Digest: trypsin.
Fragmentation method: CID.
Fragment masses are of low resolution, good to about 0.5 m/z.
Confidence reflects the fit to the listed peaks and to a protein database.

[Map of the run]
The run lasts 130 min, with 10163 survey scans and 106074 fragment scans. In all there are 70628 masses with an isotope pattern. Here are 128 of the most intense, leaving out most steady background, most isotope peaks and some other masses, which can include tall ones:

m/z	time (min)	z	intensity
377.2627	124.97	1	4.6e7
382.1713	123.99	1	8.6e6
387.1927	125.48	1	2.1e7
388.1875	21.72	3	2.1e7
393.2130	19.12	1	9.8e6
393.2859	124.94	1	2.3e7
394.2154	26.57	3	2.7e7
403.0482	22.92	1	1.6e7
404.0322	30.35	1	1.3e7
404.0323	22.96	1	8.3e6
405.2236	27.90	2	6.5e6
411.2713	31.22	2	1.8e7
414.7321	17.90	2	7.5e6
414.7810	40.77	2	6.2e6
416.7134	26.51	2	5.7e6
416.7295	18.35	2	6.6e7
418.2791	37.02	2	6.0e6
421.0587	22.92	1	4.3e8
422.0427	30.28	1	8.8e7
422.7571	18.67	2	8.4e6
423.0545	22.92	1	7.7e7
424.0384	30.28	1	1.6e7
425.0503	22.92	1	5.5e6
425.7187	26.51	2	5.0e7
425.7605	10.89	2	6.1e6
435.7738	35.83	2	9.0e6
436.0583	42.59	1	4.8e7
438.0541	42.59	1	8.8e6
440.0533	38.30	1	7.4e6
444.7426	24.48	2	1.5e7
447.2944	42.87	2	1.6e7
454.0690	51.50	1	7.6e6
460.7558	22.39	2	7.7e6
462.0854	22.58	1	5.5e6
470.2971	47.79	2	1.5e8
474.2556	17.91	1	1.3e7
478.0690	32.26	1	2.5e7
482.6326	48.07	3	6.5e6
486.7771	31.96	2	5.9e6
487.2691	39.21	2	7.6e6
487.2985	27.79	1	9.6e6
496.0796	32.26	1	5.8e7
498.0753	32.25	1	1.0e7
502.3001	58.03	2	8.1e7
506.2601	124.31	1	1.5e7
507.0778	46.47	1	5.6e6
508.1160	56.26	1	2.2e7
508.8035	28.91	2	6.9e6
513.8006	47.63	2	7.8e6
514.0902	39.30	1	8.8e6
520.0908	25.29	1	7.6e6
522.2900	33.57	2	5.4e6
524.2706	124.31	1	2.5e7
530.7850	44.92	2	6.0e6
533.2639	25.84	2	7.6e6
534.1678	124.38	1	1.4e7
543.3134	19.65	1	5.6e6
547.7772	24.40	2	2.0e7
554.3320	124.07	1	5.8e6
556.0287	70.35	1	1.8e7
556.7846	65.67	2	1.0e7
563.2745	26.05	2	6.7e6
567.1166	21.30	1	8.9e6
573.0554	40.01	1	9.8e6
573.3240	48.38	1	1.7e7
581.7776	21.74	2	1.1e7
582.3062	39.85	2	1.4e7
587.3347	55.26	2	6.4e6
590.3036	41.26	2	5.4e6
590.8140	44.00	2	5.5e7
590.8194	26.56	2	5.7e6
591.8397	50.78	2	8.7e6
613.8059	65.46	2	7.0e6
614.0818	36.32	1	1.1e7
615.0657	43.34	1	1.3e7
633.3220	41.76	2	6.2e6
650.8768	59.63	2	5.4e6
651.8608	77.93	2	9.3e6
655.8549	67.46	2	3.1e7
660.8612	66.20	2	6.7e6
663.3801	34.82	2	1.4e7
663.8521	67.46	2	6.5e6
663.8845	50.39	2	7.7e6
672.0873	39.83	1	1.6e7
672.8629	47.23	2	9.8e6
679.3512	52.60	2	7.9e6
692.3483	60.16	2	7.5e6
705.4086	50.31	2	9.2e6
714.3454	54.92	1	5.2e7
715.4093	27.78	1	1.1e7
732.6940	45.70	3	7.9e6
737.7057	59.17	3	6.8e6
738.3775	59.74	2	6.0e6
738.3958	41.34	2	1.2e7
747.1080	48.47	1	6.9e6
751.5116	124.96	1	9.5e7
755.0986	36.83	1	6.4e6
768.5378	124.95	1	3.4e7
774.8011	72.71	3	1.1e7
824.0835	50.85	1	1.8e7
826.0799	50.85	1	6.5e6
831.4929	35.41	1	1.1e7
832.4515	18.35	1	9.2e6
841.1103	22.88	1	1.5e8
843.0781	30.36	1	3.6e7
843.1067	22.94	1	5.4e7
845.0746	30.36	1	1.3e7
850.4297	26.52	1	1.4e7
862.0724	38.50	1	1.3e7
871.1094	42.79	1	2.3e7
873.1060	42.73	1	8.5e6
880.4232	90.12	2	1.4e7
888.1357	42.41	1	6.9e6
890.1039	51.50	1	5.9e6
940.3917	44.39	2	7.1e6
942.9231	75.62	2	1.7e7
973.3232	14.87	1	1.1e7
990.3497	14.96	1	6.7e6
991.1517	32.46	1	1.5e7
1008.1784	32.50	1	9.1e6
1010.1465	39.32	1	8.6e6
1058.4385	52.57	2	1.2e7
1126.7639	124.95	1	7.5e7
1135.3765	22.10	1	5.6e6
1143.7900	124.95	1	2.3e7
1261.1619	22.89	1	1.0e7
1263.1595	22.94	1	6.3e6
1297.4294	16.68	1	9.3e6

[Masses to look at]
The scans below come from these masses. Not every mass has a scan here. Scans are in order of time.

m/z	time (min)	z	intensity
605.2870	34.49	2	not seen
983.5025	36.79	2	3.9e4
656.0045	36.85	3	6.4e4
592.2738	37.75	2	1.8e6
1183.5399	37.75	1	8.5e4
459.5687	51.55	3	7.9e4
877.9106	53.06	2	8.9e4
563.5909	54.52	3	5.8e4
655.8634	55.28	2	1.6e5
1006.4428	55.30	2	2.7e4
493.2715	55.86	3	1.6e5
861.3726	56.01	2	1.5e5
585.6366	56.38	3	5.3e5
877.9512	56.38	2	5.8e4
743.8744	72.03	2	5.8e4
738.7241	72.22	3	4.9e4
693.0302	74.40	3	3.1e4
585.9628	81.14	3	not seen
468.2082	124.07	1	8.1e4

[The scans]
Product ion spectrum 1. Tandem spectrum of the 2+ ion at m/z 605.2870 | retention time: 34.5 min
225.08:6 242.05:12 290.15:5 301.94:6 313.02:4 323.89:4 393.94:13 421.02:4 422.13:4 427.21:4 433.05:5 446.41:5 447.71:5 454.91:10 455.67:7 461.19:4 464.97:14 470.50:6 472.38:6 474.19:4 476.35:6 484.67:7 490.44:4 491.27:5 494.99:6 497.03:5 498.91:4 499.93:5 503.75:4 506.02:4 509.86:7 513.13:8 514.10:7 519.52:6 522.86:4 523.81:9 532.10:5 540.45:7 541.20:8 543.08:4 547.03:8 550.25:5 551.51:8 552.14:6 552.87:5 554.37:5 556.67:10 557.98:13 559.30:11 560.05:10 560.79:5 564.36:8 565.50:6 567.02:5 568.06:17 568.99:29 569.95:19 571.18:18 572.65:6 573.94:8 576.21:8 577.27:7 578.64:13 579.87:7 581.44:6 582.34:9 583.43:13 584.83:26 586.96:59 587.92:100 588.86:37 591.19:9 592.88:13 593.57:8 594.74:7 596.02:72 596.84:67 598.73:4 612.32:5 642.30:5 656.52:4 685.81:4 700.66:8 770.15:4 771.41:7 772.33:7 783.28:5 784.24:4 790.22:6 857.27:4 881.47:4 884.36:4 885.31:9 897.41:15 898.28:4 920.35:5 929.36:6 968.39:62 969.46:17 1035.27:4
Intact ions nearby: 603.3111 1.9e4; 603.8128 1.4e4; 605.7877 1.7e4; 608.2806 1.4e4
Call: LQANSQFMDR
Reliability: 99%
Other candidates: none
Ions assigned: 290.15 is y(2); 421.02 is y(3); 568.06 is y(4); 783.28 is y(6); 897.41 is y(7); 968.39 is y(8); 242.05 is b(2); 313.02 is b(3); 427.21 is b(4); 642.30 is b(6); 920.35 is b(8); 1035.27 is b(9); 225.08 is b(2)-NH3; 771.41 is b(7)-H2O; 596.02 is p-H2O(2+); 898.28 is y(7) iso1; 969.46 is y(8) iso1

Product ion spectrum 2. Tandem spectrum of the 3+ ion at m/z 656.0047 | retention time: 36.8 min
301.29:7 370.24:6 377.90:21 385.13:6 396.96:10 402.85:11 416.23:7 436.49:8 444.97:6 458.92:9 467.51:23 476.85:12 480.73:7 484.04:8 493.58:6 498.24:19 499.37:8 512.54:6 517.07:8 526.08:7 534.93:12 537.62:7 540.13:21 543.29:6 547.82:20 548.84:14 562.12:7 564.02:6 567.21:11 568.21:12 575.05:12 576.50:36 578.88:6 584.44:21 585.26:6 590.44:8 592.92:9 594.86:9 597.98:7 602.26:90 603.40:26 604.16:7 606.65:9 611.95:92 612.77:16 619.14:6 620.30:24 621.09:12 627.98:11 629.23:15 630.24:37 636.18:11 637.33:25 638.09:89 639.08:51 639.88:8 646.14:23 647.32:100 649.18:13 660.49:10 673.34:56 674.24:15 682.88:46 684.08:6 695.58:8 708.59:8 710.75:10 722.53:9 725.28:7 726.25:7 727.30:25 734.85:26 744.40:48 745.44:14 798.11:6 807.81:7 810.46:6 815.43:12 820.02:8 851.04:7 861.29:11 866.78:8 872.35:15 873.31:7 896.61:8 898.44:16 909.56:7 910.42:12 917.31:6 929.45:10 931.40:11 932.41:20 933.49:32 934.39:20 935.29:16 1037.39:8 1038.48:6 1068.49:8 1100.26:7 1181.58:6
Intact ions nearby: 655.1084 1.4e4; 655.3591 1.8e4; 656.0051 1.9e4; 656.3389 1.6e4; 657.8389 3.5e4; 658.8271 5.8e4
Call: GGGGVAVSAAAPAAGGAAAPAAESK
Reliability: 99%
Other candidates: none
Ions assigned: 602.26 is y(6); 673.34 is y(7); 744.40 is y(8); 815.43 is y(9); 872.35 is y(10); 929.45 is y(11); 620.30 is y(15)(2+); 734.85 is y(18)(2+); 820.02 is y(20)(2+); 898.44 is y(22)(2+); 498.24 is b(7); 727.30 is b(10); 547.82 is b(15)(2+); 576.50 is b(16)(2+); 611.95 is b(17)(2+); 647.32 is b(18)(2+); 682.88 is b(19)(2+); 910.42 is b(24)(2+); 416.23 is y(4)-H2O; 722.53 is b(20)-H2O(2+); 499.37 is b(7) iso1; 603.40 is y(6) iso1; 674.24 is y(7) iso1; 745.44 is y(8) iso1; 873.31 is y(10) iso1

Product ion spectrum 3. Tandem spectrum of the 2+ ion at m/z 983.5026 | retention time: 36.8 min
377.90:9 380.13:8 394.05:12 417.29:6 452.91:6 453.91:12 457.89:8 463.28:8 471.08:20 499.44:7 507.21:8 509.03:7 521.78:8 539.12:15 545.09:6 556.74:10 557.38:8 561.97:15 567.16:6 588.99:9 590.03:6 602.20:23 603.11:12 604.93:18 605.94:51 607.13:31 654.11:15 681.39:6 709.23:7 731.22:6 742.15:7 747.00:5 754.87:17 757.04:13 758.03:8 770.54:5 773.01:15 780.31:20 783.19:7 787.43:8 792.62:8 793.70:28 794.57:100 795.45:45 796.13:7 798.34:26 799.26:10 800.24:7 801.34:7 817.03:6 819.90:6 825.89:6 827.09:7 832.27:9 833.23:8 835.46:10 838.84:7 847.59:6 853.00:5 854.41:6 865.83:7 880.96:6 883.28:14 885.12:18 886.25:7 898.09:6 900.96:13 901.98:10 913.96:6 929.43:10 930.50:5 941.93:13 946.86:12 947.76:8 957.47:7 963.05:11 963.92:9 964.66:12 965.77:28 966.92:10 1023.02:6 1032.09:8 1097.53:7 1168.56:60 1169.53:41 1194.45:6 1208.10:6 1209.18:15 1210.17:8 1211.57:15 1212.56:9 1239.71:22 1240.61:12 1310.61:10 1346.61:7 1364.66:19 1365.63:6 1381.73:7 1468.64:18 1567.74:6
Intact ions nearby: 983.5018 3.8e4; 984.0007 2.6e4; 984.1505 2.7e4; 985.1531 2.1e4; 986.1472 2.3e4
The same neutral mass as scan 2, in a different charge state and at about the same time. The peaks in common include scan 2's y(6), y(11), y(20)(2+) and y(22)(2+).
Call: GGGGVAVSAAAPAAGGAAAPAAESK
Reliability: 90%
Other candidates: none
Ions assigned: 602.20 is y(6); 929.43 is y(11); 1168.56 is y(14); 1239.71 is y(15); 1310.61 is y(16); 1381.73 is y(17); 1468.64 is y(18); 1567.74 is y(19); 819.90 is y(20)(2+); 898.09 is y(22)(2+); 798.34 is b(11); 1364.66 is b(19); 854.41 is y(10)-H2O; 567.16 is b(8)-H2O; 709.23 is b(10)-H2O; 780.31 is b(11)-H2O; 1346.61 is b(19)-H2O; 799.26 is b(11) iso1; 930.50 is y(11) iso1; 1169.53 is y(14) iso1; 1240.61 is y(15) iso1; 1365.63 is b(19) iso1

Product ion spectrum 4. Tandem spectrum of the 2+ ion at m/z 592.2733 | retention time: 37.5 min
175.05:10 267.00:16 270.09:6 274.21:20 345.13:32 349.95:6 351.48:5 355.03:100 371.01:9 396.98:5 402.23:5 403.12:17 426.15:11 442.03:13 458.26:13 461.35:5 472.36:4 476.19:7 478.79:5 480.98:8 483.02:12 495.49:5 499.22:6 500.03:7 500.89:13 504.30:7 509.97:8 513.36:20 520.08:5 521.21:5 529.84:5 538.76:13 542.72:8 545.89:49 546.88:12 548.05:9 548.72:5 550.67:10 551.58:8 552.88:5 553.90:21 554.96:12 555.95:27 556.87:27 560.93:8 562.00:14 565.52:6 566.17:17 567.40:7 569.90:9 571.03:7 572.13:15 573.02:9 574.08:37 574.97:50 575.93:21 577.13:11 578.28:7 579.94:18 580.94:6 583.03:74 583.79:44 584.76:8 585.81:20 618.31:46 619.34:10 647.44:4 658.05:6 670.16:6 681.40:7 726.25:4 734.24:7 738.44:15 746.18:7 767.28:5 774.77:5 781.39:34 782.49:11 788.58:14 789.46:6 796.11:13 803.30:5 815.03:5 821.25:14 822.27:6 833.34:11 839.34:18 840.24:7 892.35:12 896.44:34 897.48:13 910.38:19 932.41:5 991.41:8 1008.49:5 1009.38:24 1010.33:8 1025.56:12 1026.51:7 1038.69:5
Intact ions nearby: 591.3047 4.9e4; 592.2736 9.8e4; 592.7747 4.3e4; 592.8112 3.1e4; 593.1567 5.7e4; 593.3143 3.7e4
Call: ASEDYC[+57.0215]LAVR
Reliability: 99%
Other candidates: none
Ions assigned: 175.05 is y(1); 274.21 is y(2); 345.13 is y(3); 458.26 is y(4); 618.31 is y(5); 781.39 is y(6); 896.44 is y(7); 1025.56 is y(8); 513.36 is y(8)(2+); 403.12 is b(4); 566.17 is b(5); 726.25 is b(6); 839.34 is b(7); 910.38 is b(8); 1009.38 is b(9); 1008.49 is y(8)-NH3; 270.09 is b(3)-H2O; 821.25 is b(7)-H2O; 892.35 is b(8)-H2O; 991.41 is b(9)-H2O; 583.03 is p-H2O(2+); 619.34 is y(5) iso1; 782.49 is y(6) iso1; 822.27 is b(7)-H2O iso1; 840.24 is b(7) iso1; 897.48 is y(7) iso1; 1010.33 is b(9) iso1; 1026.51 is y(8) iso1

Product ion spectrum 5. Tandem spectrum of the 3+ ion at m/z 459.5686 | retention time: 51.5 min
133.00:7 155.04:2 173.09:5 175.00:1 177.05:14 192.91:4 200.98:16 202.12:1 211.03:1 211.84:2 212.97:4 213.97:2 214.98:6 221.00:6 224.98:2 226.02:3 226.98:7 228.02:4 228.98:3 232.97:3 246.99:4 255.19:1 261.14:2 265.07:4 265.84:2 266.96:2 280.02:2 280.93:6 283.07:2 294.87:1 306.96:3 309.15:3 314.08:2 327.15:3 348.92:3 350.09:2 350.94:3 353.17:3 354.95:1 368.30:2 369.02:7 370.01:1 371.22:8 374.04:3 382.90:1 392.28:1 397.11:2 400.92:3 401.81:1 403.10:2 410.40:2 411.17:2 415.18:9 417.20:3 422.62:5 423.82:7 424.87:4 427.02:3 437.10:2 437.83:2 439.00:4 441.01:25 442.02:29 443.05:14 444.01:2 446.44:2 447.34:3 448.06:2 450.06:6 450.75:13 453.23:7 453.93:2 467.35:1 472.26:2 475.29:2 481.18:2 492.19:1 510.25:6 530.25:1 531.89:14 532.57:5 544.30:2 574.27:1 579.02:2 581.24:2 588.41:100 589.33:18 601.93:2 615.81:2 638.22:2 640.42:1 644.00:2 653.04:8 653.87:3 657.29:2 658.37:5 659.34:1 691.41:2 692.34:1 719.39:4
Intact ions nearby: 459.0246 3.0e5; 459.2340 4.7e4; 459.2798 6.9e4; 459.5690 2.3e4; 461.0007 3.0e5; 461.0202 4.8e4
Call: AELLEYFPEHK with an M+1 precursor
Reliability: 99%
Other candidates: none
Ions assigned: 510.25 is y(4); 531.89 is y(8)(2+); 588.41 is y(9)(2+); 200.98 is b(2); 314.08 is b(3); 719.39 is b(6); 173.09 is a(2)

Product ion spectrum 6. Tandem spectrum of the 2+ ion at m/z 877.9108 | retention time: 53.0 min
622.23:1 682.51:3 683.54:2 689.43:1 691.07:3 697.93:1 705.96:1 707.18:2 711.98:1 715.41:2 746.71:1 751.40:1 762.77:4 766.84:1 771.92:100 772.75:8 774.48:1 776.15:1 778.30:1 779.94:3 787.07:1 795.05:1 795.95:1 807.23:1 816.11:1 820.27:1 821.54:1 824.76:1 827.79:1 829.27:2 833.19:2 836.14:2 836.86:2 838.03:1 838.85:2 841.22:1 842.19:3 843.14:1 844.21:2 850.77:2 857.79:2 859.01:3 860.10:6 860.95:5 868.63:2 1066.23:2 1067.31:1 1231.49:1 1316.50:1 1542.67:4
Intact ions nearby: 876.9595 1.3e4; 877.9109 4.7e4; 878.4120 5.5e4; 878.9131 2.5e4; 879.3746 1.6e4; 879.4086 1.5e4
Call: LVPEYSSLDEDSIC[+57.0215]K
Reliability: 99%
Other candidates: none
Ions assigned: 1542.67 is y(13); 771.92 is y(13)(2+); 762.77 is y(13)-H2O(2+)

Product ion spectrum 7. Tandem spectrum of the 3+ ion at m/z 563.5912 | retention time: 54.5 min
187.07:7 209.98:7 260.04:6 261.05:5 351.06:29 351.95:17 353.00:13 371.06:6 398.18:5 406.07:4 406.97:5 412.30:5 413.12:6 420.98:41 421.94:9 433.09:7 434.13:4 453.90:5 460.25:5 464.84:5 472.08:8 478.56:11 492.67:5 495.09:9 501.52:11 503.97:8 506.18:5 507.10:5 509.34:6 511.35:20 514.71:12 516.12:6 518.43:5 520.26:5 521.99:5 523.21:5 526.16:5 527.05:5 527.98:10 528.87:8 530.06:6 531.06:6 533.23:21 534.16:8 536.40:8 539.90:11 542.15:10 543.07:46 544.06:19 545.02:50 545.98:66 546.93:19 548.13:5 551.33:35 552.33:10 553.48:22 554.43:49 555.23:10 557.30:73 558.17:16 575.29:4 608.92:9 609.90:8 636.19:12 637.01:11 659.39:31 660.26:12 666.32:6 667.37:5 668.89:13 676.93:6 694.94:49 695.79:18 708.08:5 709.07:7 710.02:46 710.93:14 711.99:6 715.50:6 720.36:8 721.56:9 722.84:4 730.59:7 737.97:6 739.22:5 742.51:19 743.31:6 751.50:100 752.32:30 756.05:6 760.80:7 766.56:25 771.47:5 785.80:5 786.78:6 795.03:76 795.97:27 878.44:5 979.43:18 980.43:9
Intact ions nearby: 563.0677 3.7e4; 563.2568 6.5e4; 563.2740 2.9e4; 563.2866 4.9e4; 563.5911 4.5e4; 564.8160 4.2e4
Call: VSLATDFMYNHM[+15.9949]SR with an M+1 precursor
Reliability: 95%
Other candidates: none
Ions assigned: 545.98 is y(4); 551.33 is y(8)(2+); 608.92 is y(9)(2+); 659.39 is y(10)(2+); 694.94 is y(11)(2+); 751.50 is y(12)(2+); 501.52 is y(12)(3+); 795.03 is y(13)(2+); 187.07 is b(2); 514.71 is b(9)(2+); 742.51 is y(12)-H2O(2+); 557.30 is p-H2O(3+); 546.93 is y(4) iso1

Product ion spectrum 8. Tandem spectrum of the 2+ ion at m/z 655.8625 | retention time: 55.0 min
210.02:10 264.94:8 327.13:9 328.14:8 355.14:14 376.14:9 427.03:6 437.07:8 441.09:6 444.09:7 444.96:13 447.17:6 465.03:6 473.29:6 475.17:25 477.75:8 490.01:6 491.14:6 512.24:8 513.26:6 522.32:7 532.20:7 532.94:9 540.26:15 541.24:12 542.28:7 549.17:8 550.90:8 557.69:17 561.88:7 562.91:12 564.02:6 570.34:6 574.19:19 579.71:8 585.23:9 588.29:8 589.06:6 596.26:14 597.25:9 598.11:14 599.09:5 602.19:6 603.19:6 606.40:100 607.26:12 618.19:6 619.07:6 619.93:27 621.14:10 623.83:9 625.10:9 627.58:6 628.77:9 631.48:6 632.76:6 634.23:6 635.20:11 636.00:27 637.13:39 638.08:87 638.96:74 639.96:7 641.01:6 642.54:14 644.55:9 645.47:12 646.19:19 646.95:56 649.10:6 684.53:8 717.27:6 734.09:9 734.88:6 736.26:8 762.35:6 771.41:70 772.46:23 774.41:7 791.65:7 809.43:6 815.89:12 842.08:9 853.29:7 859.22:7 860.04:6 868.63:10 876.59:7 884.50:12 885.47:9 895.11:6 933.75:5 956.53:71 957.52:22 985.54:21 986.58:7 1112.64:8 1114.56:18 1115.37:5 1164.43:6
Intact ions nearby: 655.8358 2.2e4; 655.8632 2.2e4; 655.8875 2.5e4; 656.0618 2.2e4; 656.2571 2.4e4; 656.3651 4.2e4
Call: VPETLPEEVLGK
Reliability: 99%
Other candidates: none
Ions assigned: 771.41 is y(7); 884.50 is y(8); 985.54 is y(9); 1114.56 is y(10); 606.40 is y(11)(2+); 540.26 is b(5); 637.13 is b(6); 522.32 is b(5)-H2O; 512.24 is a(5); 646.95 is p-H2O(2+); 772.46 is y(7) iso1; 885.47 is y(8) iso1; 986.58 is y(9) iso1; 1115.37 is y(10) iso1

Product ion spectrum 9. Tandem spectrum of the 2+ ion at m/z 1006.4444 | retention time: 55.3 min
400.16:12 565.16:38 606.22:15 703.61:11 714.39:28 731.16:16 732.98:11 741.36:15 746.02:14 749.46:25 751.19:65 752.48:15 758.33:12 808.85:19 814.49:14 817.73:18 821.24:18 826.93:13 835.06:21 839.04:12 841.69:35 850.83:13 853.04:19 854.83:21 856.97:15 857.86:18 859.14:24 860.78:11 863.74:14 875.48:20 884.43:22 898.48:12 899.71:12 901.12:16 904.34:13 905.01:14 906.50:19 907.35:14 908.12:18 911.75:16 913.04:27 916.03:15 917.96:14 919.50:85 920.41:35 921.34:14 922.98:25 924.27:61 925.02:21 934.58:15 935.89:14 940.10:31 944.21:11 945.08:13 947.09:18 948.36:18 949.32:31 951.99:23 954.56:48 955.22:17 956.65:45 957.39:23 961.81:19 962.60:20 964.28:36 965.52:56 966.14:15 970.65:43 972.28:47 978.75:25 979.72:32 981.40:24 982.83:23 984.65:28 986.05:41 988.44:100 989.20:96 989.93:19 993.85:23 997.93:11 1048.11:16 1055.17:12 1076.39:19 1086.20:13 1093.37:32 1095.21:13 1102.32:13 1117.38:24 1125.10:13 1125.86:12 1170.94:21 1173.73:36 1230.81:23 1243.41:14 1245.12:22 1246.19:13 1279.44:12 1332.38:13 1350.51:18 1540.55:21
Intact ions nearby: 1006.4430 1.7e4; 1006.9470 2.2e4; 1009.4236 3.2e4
Call: FDDPSGNC[+57.0215]LSPAGEYNLR
Reliability: 90%
Other candidates: none
Ions assigned: 565.16 is y(4); 751.19 is y(6); 919.50 is y(8); 1279.44 is y(11); 1093.37 is b(10); 1076.39 is b(10)-NH3; 1243.41 is b(12)-H2O; 920.41 is y(8) iso1

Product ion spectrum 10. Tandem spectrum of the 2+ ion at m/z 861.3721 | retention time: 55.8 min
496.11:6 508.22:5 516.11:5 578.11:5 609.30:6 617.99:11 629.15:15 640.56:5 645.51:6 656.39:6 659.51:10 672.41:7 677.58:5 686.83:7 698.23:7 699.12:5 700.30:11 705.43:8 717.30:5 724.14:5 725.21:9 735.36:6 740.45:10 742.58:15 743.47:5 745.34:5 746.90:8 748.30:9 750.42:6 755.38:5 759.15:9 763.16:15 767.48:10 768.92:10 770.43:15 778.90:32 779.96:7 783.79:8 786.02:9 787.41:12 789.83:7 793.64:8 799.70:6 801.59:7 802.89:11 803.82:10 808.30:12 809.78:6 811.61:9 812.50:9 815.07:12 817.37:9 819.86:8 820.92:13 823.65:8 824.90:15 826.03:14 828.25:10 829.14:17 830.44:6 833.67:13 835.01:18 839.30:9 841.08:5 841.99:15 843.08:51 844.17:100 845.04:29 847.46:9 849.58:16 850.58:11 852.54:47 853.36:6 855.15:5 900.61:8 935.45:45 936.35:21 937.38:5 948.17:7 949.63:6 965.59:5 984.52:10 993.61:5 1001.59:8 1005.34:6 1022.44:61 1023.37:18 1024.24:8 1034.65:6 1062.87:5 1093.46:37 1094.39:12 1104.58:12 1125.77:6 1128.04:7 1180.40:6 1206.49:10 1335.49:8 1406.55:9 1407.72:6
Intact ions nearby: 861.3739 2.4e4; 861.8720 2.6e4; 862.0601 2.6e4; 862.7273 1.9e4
Call: WEAELASPNDDGFDR
Reliability: 99%
Other candidates: none
Ions assigned: 609.30 is y(5); 935.45 is y(8); 1022.44 is y(9); 1093.46 is y(10); 1206.49 is y(11); 1335.49 is y(12); 1406.55 is y(13); 516.11 is b(4); 629.15 is b(5); 700.30 is b(6); 787.41 is b(7); 1005.34 is y(9)-NH3; 672.41 is a(6); 852.54 is p-H2O(2+); 936.35 is y(8) iso1; 1023.37 is y(9) iso1; 1094.39 is y(10) iso1; 1407.72 is y(13) iso1

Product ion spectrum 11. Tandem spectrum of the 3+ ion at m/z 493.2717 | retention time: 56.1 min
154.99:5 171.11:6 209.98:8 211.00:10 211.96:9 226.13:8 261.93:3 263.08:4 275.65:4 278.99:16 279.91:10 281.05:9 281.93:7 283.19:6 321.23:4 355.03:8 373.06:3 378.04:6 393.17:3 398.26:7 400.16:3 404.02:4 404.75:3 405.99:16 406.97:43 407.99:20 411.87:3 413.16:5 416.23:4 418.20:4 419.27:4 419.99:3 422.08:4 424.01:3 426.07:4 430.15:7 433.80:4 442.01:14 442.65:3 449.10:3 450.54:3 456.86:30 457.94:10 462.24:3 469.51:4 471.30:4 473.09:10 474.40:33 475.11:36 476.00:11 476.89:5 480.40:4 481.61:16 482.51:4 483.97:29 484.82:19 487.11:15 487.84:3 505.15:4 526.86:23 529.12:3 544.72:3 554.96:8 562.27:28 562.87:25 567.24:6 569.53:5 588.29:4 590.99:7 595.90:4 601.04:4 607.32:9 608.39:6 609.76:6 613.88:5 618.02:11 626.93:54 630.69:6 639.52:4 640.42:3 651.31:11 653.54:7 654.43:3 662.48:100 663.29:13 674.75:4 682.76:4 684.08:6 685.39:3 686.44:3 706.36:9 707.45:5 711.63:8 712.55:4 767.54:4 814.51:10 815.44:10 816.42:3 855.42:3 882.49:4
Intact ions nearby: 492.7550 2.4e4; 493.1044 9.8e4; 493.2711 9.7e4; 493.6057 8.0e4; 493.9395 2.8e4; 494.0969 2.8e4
Call: GPAEAAVDTVHGILK
Reliability: 99%
Other candidates: none
Ions assigned: 767.54 is y(7); 882.49 is y(8); 526.86 is y(10)(2+); 562.27 is y(11)(2+); 626.93 is y(12)(2+); 662.48 is y(13)(2+); 474.40 is y(14)(3+); 154.99 is b(2); 226.13 is b(3); 406.97 is b(9)(2+); 618.02 is y(12)-H2O(2+); 442.01 is y(8)(2+) or y(13)(3+)

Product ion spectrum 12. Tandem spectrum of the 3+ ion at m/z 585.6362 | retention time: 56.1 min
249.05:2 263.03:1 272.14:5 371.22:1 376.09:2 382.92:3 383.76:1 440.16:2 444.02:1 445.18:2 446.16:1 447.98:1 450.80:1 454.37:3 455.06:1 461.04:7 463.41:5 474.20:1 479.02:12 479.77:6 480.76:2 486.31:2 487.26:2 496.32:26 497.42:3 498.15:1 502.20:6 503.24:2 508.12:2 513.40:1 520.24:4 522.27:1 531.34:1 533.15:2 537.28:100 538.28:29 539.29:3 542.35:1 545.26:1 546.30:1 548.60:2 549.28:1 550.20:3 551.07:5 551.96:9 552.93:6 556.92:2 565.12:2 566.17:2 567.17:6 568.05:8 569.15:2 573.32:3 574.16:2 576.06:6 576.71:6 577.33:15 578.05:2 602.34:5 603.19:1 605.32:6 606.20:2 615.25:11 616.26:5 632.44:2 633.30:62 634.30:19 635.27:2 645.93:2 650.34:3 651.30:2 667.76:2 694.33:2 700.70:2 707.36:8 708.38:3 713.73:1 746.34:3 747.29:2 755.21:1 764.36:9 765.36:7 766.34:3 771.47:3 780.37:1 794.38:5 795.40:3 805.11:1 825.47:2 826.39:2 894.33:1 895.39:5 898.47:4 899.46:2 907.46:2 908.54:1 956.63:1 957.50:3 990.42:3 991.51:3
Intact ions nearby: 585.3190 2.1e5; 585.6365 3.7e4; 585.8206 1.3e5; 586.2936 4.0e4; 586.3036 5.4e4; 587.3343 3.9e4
Call: EGDHVLLPEYGGLEVK
Reliability: 99%
Other candidates: none
Ions assigned: 602.34 is y(6); 991.51 is y(9); 764.36 is b(7); 990.42 is b(9); 577.33 is b(10)(2+); 520.24 is b(5)-H2O; 633.30 is b(6)-H2O; 603.19 is y(6) iso1

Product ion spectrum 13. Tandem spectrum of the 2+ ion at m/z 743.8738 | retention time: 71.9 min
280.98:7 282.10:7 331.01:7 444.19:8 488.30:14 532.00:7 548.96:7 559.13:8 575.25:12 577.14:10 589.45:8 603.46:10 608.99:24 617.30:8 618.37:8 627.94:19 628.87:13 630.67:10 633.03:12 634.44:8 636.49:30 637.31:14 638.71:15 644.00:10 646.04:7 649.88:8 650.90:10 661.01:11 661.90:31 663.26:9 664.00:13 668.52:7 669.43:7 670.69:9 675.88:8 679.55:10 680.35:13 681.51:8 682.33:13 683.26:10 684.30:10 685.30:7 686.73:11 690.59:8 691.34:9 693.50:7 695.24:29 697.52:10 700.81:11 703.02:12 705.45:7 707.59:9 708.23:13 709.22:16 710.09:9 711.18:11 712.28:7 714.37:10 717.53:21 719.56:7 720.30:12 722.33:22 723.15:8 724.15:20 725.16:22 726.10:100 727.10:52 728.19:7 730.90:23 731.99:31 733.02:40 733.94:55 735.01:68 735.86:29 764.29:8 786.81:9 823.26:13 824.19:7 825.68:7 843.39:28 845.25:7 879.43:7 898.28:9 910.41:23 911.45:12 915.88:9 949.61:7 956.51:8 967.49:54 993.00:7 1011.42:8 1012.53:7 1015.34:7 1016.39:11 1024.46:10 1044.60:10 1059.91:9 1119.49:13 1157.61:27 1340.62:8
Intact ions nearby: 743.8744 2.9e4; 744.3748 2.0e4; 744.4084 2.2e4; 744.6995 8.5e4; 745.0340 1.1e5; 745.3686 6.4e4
Call: VDFNTSTFSDILK
Reliability: 90%
Other candidates: none
Ions assigned: 488.30 is y(4); 575.25 is y(5); 722.33 is y(6); 823.26 is y(7); 910.41 is y(8); 1011.42 is y(9); 577.14 is b(5); 1340.62 is b(12); 705.45 is y(6)-NH3; 559.13 is b(5)-H2O; 735.01 is p-H2O(2+); 723.15 is y(6) iso1; 824.19 is y(7) iso1; 911.45 is y(8) iso1

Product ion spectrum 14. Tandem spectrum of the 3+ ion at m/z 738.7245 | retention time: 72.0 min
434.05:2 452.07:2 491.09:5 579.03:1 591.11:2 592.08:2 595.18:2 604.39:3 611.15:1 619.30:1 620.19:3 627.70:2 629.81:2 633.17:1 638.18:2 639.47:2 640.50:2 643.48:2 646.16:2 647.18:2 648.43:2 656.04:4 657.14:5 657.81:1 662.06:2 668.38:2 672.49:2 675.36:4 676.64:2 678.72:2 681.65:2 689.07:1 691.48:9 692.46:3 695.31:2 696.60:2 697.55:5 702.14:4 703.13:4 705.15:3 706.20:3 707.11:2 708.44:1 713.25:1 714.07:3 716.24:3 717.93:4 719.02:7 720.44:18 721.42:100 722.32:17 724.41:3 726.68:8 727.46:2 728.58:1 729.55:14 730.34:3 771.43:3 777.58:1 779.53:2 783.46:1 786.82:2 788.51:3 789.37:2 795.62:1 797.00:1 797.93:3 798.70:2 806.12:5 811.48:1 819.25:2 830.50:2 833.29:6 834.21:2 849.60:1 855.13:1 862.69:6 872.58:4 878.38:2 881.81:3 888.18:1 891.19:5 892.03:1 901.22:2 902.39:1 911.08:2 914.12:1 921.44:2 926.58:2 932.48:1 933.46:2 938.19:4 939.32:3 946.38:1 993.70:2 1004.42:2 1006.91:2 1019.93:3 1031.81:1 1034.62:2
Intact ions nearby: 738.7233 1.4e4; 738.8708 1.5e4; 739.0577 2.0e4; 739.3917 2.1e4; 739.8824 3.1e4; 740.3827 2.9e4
Call: QFC[+57.0215]AIVNPPQSAILAIGSAEK
Reliability: 90%
Other candidates: none
Ions assigned: 491.09 is y(5); 675.36 is y(7); 788.51 is y(8); 691.48 is y(14)(2+); 620.19 is b(5); 833.29 is b(7); 789.37 is y(8) iso1; 834.21 is b(7) iso1

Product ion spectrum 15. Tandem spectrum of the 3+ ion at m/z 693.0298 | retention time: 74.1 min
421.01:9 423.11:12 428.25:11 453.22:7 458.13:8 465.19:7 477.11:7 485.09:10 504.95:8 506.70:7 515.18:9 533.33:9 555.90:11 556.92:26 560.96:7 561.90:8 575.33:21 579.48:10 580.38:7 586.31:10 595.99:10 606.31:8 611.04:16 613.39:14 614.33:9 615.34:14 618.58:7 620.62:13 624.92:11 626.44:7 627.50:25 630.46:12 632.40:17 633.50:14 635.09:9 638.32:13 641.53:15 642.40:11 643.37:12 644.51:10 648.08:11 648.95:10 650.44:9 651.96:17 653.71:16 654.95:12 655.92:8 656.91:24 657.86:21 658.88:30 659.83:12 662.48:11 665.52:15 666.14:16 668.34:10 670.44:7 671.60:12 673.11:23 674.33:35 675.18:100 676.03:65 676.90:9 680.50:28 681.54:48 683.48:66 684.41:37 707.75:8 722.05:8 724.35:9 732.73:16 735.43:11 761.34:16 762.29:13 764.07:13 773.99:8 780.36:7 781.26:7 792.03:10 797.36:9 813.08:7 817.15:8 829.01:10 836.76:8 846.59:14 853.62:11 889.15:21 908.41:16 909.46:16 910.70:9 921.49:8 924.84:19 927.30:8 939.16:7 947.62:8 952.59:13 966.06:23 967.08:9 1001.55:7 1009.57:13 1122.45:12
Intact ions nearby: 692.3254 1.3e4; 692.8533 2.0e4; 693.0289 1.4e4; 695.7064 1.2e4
Call: ASNLVDNQGLGC[+57.0215]IALQYIK
Reliability: 50%
Other candidates: something unlisted - 50%
Ions assigned: 423.11 is y(3); 735.43 is y(6); 504.95 is y(8)(2+); 618.58 is y(11)(2+); 846.59 is y(15)(2+); 506.70 is b(10)(2+); 615.34 is b(12)(2+); 764.07 is b(15)(2+); 909.46 is b(17)(2+); 966.06 is b(18)(2+); 606.31 is b(12)-H2O(2+); 533.33 is y(9)(2+) or y(4)-H2O

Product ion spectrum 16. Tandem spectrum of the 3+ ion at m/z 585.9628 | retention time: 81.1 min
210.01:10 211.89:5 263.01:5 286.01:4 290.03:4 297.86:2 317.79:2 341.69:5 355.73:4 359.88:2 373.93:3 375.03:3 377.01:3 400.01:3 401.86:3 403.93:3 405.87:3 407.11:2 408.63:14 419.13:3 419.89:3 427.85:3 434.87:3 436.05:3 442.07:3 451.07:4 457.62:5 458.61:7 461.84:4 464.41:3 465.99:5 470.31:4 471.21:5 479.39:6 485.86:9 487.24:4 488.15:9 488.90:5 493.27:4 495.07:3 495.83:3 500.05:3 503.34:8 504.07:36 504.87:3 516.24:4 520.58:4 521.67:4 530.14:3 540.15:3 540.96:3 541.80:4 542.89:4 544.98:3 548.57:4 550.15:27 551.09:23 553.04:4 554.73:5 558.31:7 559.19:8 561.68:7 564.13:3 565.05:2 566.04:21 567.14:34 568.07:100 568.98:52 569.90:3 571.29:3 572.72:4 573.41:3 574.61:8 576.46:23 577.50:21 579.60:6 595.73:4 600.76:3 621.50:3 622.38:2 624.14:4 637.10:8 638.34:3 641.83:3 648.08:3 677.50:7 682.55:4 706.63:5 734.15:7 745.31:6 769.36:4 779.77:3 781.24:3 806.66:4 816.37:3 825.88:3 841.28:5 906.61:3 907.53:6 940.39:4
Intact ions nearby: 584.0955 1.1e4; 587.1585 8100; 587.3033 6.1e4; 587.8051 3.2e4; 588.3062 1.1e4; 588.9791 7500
Call: ETDPLVDAVADNLLDR
Reliability: 90%
Other candidates: none
Ions assigned: 516.24 is y(4); 745.31 is y(6); 816.37 is y(7); 408.63 is y(7)(2+); 940.39 is b(9)

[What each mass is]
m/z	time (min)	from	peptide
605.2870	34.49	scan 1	LQANSQFMDR
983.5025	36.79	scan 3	GGGGVAVSAAAPAAGGAAAPAAESK
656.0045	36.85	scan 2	GGGGVAVSAAAPAAGGAAAPAAESK
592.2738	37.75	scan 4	ASEDYC[+57.0215]LAVR
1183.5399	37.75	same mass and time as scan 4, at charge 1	ASEDYC[+57.0215]LAVR
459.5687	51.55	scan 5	AELLEYFPEHK with an M+1 precursor
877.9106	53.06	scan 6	LVPEYSSLDEDSIC[+57.0215]K
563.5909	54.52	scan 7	VSLATDFMYNHM[+15.9949]SR with an M+1 precursor
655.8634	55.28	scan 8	VPETLPEEVLGK
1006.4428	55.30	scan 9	FDDPSGNC[+57.0215]LSPAGEYNLR
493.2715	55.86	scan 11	GPAEAAVDTVHGILK
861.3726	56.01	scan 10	WEAELASPNDDGFDR
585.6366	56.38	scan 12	EGDHVLLPEYGGLEVK
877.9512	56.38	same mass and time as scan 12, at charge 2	EGDHVLLPEYGGLEVK
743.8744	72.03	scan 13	VDFNTSTFSDILK
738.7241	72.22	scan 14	QFC[+57.0215]AIVNPPQSAILAIGSAEK
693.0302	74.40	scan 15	ASNLVDNQGLGC[+57.0215]IALQYIK (only a guess)
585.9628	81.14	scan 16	ETDPLVDAVADNLLDR
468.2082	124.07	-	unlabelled